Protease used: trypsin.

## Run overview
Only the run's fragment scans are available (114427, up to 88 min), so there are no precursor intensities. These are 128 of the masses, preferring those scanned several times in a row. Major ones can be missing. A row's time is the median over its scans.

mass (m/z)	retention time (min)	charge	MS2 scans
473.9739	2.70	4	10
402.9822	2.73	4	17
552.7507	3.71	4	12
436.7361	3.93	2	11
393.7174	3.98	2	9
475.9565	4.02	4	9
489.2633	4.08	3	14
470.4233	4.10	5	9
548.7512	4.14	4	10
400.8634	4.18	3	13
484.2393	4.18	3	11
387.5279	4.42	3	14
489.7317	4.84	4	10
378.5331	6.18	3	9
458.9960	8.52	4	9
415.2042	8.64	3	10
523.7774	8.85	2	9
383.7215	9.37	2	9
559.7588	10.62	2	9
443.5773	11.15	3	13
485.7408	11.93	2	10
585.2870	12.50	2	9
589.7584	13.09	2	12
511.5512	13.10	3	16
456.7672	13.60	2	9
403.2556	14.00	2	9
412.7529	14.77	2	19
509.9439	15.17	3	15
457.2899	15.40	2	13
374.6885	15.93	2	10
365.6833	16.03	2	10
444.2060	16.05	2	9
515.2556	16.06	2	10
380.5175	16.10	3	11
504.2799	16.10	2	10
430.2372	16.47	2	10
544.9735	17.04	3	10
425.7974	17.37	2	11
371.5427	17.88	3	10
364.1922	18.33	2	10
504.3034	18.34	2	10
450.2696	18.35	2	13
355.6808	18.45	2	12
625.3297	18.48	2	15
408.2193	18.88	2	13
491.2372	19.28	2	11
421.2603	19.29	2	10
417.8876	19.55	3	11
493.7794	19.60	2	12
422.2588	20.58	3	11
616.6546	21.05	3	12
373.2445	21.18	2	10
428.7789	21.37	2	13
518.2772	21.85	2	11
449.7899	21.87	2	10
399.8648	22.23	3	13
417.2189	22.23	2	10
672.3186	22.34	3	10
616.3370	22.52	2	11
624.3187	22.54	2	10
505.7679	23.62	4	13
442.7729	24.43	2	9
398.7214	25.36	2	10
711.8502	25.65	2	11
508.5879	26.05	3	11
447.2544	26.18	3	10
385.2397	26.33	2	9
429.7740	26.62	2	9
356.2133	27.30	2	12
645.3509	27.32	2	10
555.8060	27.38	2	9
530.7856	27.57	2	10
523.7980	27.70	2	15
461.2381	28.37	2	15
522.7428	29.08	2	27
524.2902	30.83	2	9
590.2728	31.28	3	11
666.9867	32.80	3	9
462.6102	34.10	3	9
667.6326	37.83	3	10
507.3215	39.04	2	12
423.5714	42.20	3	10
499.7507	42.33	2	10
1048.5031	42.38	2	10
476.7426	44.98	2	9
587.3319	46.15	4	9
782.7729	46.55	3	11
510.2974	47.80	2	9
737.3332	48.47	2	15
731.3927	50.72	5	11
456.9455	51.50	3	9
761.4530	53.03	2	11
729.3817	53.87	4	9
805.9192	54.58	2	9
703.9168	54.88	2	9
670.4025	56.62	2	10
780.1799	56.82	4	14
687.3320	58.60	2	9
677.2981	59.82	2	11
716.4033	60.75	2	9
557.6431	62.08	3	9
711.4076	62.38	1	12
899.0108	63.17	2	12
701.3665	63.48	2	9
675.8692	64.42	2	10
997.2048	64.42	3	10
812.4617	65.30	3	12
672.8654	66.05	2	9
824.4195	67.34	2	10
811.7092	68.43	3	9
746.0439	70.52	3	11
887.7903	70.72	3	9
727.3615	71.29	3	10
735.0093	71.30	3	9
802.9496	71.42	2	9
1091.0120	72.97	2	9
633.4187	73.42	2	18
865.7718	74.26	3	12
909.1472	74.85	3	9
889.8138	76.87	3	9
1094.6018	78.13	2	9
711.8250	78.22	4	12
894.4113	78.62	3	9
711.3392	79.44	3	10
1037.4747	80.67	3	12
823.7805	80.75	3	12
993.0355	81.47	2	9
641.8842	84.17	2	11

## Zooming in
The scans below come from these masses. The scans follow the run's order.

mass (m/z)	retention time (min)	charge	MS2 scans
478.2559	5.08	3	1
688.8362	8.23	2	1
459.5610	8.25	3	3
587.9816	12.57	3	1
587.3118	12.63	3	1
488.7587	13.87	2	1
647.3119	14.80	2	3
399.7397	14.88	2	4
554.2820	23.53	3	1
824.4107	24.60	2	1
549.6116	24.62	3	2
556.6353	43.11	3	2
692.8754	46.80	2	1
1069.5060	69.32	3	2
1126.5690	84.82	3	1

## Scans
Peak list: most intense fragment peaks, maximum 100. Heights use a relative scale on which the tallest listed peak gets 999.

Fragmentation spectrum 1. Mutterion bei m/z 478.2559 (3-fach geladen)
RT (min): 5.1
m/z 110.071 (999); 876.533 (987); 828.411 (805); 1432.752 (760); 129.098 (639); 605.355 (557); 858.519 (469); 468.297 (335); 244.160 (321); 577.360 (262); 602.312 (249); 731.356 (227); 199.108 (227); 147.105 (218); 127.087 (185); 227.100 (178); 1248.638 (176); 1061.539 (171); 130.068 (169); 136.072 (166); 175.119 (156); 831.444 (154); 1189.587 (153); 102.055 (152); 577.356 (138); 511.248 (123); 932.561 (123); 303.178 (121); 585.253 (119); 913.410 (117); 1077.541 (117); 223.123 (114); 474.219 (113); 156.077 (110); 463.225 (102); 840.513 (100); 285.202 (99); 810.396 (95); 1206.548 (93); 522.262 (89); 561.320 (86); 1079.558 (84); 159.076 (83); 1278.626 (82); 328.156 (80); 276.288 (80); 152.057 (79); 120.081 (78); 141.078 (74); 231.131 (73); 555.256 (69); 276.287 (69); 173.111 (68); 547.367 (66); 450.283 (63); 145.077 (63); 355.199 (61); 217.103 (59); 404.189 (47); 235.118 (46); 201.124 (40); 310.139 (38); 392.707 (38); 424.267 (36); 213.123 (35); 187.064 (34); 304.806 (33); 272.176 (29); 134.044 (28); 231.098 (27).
Fragment assignments: y_5 (602.312), y_6 (731.356), y_7 (828.411), b_4 (468.297), b_5 (605.355), b_5(2+) (303.178), b_7 (831.444), b_9 (1061.539), b_10 (1189.587), y_3-NH3 (355.199), y_7-H2O (810.396), b_2-NH3(2+) (127.087), b_3-H2O(2+) (175.119), b_4-H2O (450.283), b_9-H2O(2+) (522.262), a_5 (577.356), parent (1432.752), internal-PETEQ (585.253), immonium E (102.055), immonium H (110.071)
Likeliest peptide: RIPTHPETEQPK, 99%

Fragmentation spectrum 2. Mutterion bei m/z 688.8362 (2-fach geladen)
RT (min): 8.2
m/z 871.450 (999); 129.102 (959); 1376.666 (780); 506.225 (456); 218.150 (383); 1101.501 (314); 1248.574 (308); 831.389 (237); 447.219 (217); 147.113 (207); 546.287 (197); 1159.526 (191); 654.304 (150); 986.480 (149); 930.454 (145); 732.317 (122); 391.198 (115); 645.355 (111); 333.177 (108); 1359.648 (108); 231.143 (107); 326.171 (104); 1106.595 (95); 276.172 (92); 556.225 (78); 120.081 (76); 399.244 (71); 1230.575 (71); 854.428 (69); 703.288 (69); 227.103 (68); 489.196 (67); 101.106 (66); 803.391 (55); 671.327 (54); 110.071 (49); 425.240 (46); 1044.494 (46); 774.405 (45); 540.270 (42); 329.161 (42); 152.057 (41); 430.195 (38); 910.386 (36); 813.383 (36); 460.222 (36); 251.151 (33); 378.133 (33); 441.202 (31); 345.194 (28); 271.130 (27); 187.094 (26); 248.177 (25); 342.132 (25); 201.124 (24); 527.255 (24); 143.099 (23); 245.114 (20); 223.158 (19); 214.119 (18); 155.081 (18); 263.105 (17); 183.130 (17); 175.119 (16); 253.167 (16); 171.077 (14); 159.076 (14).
Fragment assignments: y_1 (147.113), y_2 (218.150), y_3 (333.177), y_4 (447.219), y_5 (546.287), y_6 (645.355), y_7 (774.405), y_8 (871.450), y_9 (986.480), y_10 (1101.501), y_11 (1248.574), b_2 (276.172), b_3 (391.198), b_4 (506.225), b_6 (732.317), b_7 (831.389), b_8 (930.454), b_9 (1044.494), b_10 (1159.526), b_11 (1230.575), y_1-H2O (129.102), y_2-NH3 (201.124), y_4-NH3 (430.195), y_8-NH3 (854.428), b_4-NH3 (489.196), b_7-H2O (813.383), a_1 (101.106), a_2 (248.177), a_7 (803.391), parent (1376.666), internal-VN (214.119), internal-PE (227.103), internal-FD (263.105), internal-PEV (326.171), internal-DPE (342.132), internal-PEVV (425.240), internal-PEVVND (654.304), immonium F (120.081)
Likeliest peptide: KFDDPEVVNDAK, 99%

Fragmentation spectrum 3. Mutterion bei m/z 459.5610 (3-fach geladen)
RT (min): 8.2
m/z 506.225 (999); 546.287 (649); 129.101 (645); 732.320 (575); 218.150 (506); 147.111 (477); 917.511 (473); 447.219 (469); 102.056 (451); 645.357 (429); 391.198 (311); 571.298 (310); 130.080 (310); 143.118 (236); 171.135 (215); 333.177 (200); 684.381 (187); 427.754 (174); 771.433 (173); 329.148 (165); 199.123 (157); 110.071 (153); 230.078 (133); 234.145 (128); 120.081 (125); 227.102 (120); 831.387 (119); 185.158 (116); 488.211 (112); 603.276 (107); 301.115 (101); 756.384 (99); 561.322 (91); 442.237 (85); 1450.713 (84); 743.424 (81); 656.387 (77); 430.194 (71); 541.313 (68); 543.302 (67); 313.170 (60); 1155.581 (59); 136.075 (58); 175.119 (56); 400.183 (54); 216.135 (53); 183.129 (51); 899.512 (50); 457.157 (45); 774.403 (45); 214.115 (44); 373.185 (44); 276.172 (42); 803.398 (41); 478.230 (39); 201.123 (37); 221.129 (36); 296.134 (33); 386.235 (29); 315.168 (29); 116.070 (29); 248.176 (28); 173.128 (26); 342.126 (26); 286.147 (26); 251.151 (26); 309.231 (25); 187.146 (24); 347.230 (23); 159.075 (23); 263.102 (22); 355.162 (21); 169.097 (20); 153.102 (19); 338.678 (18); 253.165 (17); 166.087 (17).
Same neutral mass as scan 2, in a different charge state and at about the same time. The peaks in common include scan 2's b_7, y_1, y_2, y_3, y_4, y_5, y_6 and y_7.
Fragment assignments: y_1 (147.111), y_2 (218.150), y_3 (333.177), y_4 (447.219), y_5 (546.287), y_6 (645.357), y_7 (774.403), b_2 (276.172), b_3 (391.198), b_4 (506.225), b_5 (603.276), b_6 (732.320), b_7 (831.387), y_1-H2O (129.101), y_2-NH3 (201.123), y_3-H2O (315.168), y_4-NH3 (430.194), y_7-H2O (756.384), b_3-H2O (373.185), b_4-H2O (488.211), a_2 (248.176), a_4 (478.230), a_7 (803.398), internal-PE (227.102), internal-ND (230.078), internal-FD (263.102), internal-NDA (301.115), internal-VND (329.148), internal-VNDA (400.183), internal-DDPE (457.157), immonium E (102.056), immonium F (120.081)
Likeliest peptide: KFDDPEVVNDAK, 99%

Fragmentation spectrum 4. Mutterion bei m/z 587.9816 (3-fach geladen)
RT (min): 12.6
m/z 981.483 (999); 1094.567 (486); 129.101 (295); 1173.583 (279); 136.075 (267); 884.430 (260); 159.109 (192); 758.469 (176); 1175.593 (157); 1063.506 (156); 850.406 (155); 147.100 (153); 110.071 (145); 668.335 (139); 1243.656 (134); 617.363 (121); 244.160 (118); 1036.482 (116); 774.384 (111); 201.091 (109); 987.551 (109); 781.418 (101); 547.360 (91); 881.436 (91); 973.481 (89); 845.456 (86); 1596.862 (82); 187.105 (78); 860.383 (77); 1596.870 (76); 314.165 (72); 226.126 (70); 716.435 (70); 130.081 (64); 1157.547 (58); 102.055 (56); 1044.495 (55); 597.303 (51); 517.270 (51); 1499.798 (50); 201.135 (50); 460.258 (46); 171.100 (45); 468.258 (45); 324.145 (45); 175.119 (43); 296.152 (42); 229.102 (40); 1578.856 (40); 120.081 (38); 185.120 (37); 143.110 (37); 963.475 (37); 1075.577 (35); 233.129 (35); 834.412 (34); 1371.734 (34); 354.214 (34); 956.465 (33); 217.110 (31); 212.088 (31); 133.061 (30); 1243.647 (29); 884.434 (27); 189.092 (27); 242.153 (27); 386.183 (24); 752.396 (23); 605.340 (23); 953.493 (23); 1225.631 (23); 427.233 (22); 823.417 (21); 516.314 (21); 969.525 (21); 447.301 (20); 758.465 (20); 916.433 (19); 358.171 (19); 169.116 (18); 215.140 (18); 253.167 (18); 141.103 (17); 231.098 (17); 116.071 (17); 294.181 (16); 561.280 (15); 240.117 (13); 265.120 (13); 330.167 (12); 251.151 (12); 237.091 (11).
Fragment assignments: y_4 (516.314), y_5 (617.363), y_6 (716.435), y_9 (1075.577), y_11 (1243.656), y_12 (1371.734), y_14 (1499.798), y_15 (1596.862), b_5 (517.270), b_10 (1044.495), y_1-H2O (129.101), y_11-H2O (1225.631), y_15-H2O (1578.856), b_6-NH3 (597.303), b_7-NH3 (668.335), a_2 (233.129), immonium E (102.055), immonium Y (136.075)
Likeliest peptide: YPGAKPATEEVTQQLK at M+2, 99%

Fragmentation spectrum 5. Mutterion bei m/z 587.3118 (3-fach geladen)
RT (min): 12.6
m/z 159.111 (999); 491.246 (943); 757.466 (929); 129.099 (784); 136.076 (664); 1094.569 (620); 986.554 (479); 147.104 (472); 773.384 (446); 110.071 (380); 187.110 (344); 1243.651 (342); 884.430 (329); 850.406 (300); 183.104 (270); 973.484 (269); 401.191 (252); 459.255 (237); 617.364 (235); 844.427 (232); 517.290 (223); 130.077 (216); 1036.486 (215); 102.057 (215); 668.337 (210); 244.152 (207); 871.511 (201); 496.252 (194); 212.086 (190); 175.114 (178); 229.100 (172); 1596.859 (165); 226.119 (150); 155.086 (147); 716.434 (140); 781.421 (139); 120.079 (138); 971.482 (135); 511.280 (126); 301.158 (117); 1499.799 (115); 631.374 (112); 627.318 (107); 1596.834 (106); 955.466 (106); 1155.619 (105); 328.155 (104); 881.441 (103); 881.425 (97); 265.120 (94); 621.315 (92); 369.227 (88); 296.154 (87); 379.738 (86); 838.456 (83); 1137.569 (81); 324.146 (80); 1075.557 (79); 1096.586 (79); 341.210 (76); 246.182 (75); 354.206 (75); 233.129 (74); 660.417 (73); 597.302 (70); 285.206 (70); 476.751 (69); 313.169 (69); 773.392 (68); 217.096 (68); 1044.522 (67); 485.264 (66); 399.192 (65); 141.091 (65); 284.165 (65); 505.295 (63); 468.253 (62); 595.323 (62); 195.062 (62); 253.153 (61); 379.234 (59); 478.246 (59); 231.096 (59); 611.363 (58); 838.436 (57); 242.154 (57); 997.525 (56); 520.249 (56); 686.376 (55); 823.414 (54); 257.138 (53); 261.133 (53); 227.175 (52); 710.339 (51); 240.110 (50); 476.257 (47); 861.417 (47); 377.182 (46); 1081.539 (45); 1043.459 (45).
Fragment assignments: y_5 (617.364), y_6 (716.434), y_9 (1075.557), y_11 (1243.651), y_12(2+) (686.376), y_14 (1499.799), y_15 (1596.859), b_6-NH3 (597.302), b_7-NH3 (668.337), a_2 (233.129), immonium Y (136.076)
Likeliest peptide: YPGAKPATEEVTQQLK, 65%

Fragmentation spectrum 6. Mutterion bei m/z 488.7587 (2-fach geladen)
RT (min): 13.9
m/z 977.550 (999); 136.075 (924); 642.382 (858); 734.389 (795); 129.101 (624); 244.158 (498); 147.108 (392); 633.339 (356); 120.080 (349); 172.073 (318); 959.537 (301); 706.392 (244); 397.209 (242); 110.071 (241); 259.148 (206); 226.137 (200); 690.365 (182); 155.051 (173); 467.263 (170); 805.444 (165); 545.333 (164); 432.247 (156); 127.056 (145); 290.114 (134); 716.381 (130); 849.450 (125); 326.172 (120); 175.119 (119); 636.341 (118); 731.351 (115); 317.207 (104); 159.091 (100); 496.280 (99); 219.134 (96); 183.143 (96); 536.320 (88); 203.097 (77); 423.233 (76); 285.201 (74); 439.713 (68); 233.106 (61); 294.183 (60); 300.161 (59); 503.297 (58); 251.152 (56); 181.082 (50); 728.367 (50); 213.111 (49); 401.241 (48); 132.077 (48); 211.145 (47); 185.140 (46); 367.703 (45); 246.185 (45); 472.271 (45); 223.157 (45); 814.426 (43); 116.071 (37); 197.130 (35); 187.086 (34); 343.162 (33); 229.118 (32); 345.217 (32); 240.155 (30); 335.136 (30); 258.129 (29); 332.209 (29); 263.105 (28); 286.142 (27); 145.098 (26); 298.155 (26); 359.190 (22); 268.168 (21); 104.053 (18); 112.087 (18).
Fragment assignments: y_2 (246.185), y_4 (432.247), y_5 (545.333), y_6 (642.382), y_7 (805.444), b_2 (172.073), b_3 (335.136), internal-N[+0.9840]AV (286.142), internal-PIN[+0.9840] (326.172), internal-PIN[+0.9840]A (397.209), internal-PIN[+0.9840]AV (496.280), immonium Y (136.075)
Likeliest peptide: GNYPIN[+0.9840]AVK, 95%

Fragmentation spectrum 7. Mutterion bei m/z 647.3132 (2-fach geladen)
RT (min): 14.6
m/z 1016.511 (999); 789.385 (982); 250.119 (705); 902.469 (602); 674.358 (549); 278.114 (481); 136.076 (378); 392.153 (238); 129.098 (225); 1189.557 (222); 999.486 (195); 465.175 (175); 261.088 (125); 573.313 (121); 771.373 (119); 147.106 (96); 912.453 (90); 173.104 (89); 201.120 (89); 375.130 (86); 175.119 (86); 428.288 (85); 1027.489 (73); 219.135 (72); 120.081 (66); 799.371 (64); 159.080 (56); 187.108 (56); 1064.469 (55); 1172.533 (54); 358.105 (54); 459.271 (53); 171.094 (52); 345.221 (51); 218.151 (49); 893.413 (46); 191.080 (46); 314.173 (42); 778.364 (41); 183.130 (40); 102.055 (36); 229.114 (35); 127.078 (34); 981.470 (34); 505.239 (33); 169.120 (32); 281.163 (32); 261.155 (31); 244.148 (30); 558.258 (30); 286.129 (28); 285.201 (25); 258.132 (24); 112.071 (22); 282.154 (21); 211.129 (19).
Fragment assignments: y_3 (345.221), y_4 (459.271), y_5 (573.313), y_6 (674.358), y_7 (789.385), y_8 (902.469), y_9 (1016.511), b_2 (278.114), b_3 (392.153), b_4 (505.239), y_7-H2O (771.373), y_9-NH3 (999.486), b_2-NH3 (261.088), b_3-NH3 (375.130), a_2 (250.119), immonium Y (136.076)
Likeliest peptide: NYNIDTNNVGR[+14.0157], 45%

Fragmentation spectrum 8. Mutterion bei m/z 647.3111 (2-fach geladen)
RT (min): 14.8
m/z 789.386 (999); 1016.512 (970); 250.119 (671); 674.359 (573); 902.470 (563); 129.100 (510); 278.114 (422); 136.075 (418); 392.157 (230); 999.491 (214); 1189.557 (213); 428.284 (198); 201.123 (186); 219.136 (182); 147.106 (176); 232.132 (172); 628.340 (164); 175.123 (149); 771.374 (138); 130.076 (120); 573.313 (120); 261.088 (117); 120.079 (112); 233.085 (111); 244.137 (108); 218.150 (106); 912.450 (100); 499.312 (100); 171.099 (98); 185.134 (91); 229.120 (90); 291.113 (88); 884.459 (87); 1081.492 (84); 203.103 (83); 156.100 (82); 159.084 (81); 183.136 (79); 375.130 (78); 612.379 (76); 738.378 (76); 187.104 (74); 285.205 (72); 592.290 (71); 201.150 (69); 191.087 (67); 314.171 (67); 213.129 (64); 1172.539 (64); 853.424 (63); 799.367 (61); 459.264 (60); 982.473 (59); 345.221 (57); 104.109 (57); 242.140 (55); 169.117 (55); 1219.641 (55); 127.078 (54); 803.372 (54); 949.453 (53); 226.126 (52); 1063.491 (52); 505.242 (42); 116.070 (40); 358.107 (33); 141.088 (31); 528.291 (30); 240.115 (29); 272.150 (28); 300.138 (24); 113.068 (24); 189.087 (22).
Fragment assignments: y_3 (345.221), y_4 (459.264), y_5 (573.313), y_6 (674.359), y_7 (789.386), y_8 (902.470), y_9 (1016.512), b_2 (278.114), b_3 (392.157), b_4 (505.242), y_7-H2O (771.374), y_8-H2O (884.459), y_9-NH3 (999.491), b_2-NH3 (261.088), b_3-NH3 (375.130), a_2 (250.119), internal-ID-CO (201.123), internal-ID (229.120), immonium Y (136.075)
Likeliest peptide: NYNIDTNNVGR[+14.0157], 60%

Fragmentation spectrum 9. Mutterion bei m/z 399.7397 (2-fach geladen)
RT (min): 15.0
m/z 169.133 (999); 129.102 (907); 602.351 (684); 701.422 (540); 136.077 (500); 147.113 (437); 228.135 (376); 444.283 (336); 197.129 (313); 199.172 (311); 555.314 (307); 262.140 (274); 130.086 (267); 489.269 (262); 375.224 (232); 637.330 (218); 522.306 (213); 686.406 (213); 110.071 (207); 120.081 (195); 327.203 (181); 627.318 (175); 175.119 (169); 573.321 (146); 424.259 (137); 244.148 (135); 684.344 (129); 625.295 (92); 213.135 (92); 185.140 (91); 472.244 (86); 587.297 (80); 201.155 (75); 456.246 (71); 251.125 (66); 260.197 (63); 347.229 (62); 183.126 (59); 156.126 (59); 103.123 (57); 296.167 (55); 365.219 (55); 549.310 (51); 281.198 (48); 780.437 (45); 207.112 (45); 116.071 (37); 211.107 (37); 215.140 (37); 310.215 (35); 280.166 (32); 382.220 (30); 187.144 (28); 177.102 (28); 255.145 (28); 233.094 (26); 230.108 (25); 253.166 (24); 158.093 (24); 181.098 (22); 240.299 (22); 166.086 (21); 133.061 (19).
Fragment assignments: y_1 (147.113), y_2 (262.140), y_3 (375.224), y_4 (489.269), y_5 (602.351), y_6 (701.422), b_2 (197.129), b_3 (310.215), b_4 (424.259), y_1-H2O (129.102), y_1-NH3 (130.086), y_4-NH3 (472.244), a_2 (169.133), internal-LN (228.135), internal-VLN (327.203), internal-LNLD (456.246)
Likeliest peptide: PVLNLDK, 50%; else PVINIDK, 50%
These differ only by I and L, which have the same mass.

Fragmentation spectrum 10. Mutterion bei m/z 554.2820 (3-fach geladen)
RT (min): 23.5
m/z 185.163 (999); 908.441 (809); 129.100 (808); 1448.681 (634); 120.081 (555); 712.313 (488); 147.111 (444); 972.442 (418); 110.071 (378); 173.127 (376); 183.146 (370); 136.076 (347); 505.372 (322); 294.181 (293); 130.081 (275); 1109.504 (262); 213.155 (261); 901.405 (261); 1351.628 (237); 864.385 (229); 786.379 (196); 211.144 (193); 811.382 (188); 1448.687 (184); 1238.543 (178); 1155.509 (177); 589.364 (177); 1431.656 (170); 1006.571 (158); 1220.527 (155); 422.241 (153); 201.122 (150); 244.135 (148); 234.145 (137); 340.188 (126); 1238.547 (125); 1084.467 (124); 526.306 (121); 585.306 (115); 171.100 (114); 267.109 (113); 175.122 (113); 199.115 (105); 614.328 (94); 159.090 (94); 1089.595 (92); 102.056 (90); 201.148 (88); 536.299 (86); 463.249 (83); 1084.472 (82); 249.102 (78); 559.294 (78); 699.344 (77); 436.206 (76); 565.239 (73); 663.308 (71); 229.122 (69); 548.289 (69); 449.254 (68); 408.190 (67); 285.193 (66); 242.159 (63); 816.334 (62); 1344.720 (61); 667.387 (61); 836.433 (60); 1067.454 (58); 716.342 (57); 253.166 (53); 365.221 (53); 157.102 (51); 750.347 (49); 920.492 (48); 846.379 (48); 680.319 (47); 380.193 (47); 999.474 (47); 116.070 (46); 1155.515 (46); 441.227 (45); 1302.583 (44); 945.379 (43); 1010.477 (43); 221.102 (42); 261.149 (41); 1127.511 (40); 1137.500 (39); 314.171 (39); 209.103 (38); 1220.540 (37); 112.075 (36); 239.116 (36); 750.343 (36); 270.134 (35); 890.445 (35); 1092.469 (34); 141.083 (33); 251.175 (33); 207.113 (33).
Fragment assignments: nothing assigned
Likeliest peptide: none found

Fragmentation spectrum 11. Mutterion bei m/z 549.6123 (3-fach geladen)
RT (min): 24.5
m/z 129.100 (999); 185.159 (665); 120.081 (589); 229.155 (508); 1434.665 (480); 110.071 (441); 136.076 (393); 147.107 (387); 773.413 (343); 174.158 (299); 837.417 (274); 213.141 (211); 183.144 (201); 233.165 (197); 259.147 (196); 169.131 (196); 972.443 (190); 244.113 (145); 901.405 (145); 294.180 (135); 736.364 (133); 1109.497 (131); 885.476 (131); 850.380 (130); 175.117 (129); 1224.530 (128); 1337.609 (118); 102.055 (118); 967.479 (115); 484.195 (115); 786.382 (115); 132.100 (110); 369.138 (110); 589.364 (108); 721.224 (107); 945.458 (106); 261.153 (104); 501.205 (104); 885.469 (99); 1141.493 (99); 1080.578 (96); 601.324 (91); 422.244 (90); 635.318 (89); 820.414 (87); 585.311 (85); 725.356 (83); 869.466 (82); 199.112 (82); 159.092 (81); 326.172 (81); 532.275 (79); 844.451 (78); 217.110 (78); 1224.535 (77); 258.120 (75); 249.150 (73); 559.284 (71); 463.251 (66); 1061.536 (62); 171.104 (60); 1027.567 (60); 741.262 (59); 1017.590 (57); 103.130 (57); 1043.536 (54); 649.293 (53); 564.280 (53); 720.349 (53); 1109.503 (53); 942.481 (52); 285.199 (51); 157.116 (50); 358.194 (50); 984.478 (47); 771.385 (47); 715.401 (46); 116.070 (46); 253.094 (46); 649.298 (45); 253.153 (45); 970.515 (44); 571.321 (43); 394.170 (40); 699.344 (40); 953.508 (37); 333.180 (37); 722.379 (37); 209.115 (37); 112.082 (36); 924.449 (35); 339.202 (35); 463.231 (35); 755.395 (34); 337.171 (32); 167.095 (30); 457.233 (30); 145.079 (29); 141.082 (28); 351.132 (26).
Fragment assignments: y_2 (294.180), y_4 (422.244), y_5 (585.311), y_6 (699.344), y_7 (786.382), y_8 (901.405), y_9 (972.443), y_10 (1109.503), y_11 (1224.530), y_12 (1337.609), y_13 (1434.665), internal-PLD (326.172), internal-PLDH (463.231), internal-PLDHAD (649.293), immonium H (110.071), immonium F (120.081), immonium Y (136.076)
Likeliest peptide: LVPLDHADSNYGAFK, 99%

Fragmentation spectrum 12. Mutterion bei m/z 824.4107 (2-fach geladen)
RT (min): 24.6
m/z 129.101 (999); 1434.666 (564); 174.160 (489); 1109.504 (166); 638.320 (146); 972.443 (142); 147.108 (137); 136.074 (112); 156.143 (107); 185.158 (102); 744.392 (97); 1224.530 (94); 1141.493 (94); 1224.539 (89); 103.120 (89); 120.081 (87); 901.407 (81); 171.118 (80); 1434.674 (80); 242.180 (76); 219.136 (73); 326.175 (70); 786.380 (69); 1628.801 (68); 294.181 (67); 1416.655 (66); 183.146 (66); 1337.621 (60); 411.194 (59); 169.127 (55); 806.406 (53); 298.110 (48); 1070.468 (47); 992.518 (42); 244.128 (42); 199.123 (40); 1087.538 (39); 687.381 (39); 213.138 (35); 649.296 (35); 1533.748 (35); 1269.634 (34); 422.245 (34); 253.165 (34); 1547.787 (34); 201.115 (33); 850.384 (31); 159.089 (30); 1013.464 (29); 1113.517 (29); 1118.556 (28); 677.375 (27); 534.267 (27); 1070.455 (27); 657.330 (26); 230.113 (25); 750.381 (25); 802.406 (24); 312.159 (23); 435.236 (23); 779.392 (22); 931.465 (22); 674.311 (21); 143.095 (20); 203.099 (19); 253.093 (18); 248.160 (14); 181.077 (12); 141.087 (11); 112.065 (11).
Fragment assignments: y_2 (294.181), y_4 (422.245), y_7 (786.380), y_8 (901.407), y_9 (972.443), y_10 (1109.504), y_11 (1224.530), y_12 (1337.621), y_13 (1434.666), y_14 (1533.748), y_1-H2O (129.101), y_13-H2O (1416.655), internal-PLD (326.175), internal-PLDHA (534.267), internal-PLDHAD (649.296), immonium F (120.081), immonium Y (136.074)
Likeliest peptide: LVPLDHADSNYGAFK at M+1, 99%

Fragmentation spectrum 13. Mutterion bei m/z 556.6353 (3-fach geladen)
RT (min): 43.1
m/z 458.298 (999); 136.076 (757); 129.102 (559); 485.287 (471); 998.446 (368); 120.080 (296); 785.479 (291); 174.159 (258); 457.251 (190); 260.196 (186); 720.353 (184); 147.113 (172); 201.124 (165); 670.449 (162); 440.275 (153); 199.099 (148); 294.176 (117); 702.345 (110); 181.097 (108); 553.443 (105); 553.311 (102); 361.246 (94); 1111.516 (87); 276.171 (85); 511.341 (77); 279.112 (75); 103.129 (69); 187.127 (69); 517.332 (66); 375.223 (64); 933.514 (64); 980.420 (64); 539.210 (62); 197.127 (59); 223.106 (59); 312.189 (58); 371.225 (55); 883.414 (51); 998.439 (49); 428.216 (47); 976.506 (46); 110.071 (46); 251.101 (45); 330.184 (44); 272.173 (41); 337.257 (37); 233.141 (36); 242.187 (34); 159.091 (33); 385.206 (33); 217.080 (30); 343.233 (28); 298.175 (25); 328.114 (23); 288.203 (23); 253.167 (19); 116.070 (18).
Fragment assignments: y_1 (147.113), y_2 (260.196), y_3 (361.246), y_4 (458.298), y_6 (670.449), y_7 (785.479), b_2 (276.171), b_6 (720.353), b_7 (883.414), b_8 (998.446), b_9 (1111.516), y_1-H2O (129.102), y_2-H2O (242.187), y_3-H2O (343.233), b_6-H2O (702.345), b_8-H2O (980.420), internal-VP (197.127), internal-ES (217.080), internal-SY-CO (223.106), internal-SY (251.101), internal-VPT (298.175), internal-PTL (312.189), immonium F (120.080), immonium Y (136.076)
Likeliest peptide: FKVEESYDLVPTLK, 99%

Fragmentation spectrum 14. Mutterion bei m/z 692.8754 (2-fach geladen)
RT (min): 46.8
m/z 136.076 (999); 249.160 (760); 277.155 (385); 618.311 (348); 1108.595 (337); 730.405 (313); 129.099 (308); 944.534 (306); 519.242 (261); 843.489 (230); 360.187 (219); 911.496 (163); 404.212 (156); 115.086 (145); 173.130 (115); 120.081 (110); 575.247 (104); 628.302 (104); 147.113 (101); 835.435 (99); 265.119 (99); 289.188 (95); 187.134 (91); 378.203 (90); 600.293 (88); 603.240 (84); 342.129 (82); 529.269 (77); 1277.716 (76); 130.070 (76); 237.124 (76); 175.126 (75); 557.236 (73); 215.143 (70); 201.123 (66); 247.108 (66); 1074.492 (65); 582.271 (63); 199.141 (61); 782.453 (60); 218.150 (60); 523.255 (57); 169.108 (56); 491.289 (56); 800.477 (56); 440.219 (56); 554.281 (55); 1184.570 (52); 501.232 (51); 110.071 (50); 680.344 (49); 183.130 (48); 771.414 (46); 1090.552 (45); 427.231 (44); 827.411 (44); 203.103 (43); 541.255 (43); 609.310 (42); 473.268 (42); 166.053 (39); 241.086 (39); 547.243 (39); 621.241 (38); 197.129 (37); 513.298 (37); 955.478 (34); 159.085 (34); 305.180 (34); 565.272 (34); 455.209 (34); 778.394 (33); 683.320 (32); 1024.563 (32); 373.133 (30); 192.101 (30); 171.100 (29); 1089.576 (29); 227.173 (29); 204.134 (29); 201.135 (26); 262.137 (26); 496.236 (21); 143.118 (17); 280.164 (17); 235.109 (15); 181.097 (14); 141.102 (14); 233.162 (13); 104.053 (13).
Fragment assignments: y_1 (147.113), y_2 (218.150), y_3 (289.188), y_4 (404.212), y_5 (519.242), y_6 (618.311), y_9(2+) (473.268), y_10 (1108.595), b_2 (277.155), b_3 (440.219), y_2-NH3 (201.123), y_5-H2O (501.232), y_6-H2O (600.293), b_4-H2O (523.255), a_2 (249.160), internal-YT-CO (237.124), internal-YT-H2O (247.108), internal-YT (265.119), internal-N[+0.9840]DAA (373.133), internal-LYT (378.203), internal-LYTL (491.289), immonium Y (136.076)
Likeliest peptide: YLYTLIVN[+0.9840]DAAK, 90%; else YLYTLIVNDAAK at M+1, 5%
Deamidation and a 13C precursor both add about 1 Da.

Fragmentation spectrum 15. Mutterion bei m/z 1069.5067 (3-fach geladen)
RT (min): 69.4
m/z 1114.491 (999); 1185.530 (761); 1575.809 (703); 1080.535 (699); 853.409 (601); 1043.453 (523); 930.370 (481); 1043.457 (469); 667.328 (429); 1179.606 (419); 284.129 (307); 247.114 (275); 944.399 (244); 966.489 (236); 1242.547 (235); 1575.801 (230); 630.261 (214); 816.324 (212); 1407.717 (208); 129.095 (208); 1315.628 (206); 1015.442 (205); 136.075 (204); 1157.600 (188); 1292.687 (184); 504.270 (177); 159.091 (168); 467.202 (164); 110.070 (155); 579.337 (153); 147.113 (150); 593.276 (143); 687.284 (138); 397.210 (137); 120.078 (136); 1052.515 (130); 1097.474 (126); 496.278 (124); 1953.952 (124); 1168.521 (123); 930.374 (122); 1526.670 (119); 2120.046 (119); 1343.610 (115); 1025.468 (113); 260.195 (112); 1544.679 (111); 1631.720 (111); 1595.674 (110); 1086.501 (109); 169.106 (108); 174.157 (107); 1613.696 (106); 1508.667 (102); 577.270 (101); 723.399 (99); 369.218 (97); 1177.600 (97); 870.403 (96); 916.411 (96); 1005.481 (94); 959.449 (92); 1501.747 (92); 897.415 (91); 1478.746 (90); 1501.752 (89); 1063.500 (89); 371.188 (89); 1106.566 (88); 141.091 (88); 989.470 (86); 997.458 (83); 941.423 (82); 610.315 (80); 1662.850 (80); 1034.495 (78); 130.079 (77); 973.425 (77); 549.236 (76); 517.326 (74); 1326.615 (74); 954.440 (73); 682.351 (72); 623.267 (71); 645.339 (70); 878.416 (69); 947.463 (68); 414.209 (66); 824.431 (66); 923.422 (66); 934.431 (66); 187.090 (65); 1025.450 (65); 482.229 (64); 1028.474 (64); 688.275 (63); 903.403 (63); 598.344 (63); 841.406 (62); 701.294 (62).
Fragment assignments: y_1 (147.113), y_2 (260.195), y_4 (504.270), y_5 (667.328), y_6 (853.409), y_7 (966.489), y_8 (1080.535), y_9 (1179.606), y_10 (1292.687), y_11 (1407.717), y_12 (1478.746), y_13 (1575.809), y_14 (1662.850), b_5 (467.202), b_6 (630.261), b_7 (687.284), b_8 (816.324), b_9 (930.370), b_10 (1043.453), b_11 (1114.491), b_12 (1185.530), b_12(2+) (593.276), b_13 (1242.547), b_14 (1343.610), b_16 (1544.679), b_17 (1631.720), b_10-H2O (1025.450), b_11-NH3 (1097.474), b_11-NH3(2+) (549.236), b_12-NH3 (1168.521), b_16-H2O (1526.670), b_17-H2O (1613.696), a_11 (1086.501), parent-H2O(3+) (1063.500), internal-PADL (397.210), internal-PADLV (496.278), immonium H (110.070), immonium Y (136.075), immonium W (159.091)
Likeliest peptide: HSGGQYGENLAAGTNSSPADLVNLWYDEIK, 99%

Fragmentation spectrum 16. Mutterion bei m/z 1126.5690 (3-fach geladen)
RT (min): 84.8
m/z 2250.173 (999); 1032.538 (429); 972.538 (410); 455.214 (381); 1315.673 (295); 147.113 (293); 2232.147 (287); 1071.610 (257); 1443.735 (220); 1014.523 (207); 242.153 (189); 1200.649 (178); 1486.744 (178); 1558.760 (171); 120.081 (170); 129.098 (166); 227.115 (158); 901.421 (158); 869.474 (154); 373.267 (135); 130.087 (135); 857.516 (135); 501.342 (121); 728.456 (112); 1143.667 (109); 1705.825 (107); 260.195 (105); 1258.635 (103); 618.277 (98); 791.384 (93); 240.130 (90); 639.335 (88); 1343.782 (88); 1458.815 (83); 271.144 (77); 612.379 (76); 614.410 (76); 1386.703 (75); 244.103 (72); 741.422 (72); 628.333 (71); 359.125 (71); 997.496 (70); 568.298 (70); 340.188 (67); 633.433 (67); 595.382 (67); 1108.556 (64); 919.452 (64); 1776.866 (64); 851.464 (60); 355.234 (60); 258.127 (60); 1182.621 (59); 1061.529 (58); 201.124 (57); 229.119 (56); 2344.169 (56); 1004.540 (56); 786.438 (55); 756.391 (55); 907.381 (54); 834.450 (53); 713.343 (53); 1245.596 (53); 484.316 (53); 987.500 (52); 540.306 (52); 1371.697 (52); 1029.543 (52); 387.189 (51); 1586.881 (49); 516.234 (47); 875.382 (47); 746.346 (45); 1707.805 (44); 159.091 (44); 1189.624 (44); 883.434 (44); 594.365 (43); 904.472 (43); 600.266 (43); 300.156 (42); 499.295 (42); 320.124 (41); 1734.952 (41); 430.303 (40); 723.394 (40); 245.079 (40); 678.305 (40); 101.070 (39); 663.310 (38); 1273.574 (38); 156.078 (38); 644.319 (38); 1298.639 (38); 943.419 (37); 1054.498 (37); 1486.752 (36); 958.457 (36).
Fragment assignments: y_1 (147.113), y_2 (260.195), y_4 (501.342), y_6 (728.456), y_7 (857.516), y_8 (972.538), y_9 (1071.610), y_10 (1200.649), y_11 (1315.673), y_12 (1386.703), y_13 (1443.735), y_14 (1558.760), y_15 (1705.825), y_16 (1776.866), y_21 (2344.169), b_2 (242.153), b_3 (355.234), b_5 (499.295), b_6 (612.379), b_7 (741.422), b_8 (869.474), b_9 (1032.538), b_11 (1258.635), b_12 (1371.697), b_13 (1486.744), y_1-NH3 (130.087), y_4-NH3 (484.316), y_10-H2O (1182.621), y_11-NH3 (1298.639), y_22-NH3(2+) (1245.596), b_6-H2O (594.365), b_7-H2O (723.394), b_8-H2O (851.464), b_9-H2O (1014.523), a_9 (1004.540), internal-SI (201.124), internal-ID (229.119), internal-DE (245.079), internal-DIA (300.156), internal-FDG (320.124), internal-PEI (340.188), internal-GSIE (387.189), internal-PEID (455.214), internal-PEIDI (568.298), internal-PEIDIA (639.335), immonium Q (101.070), immonium F (120.081)
Likeliest peptide: LQLGSIEQYPEIDIAFDGADEVDENLQLIK at M+2, 99%

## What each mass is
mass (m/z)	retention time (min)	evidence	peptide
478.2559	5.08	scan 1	RIPTHPETEQPK
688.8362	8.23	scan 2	KFDDPEVVNDAK
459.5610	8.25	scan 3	KFDDPEVVNDAK
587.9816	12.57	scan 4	YPGAKPATEEVTQQLK at M+2
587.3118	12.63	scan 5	YPGAKPATEEVTQQLK (uncertain)
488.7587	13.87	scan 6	GNYPIN[+0.9840]AVK
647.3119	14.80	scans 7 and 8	NYNIDTNNVGR[+14.0157] (uncertain)
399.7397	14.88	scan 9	PVLNLDK (I or L uncertain)
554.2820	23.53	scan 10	no label
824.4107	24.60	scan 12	LVPLDHADSNYGAFK at M+1
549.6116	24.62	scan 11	LVPLDHADSNYGAFK
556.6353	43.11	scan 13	FKVEESYDLVPTLK
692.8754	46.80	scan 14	YLYTLIVN[+0.9840]DAAK
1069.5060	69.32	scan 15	HSGGQYGENLAAGTNSSPADLVNLWYDEIK
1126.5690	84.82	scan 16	LQLGSIEQYPEIDIAFDGADEVDENLQLIK at M+2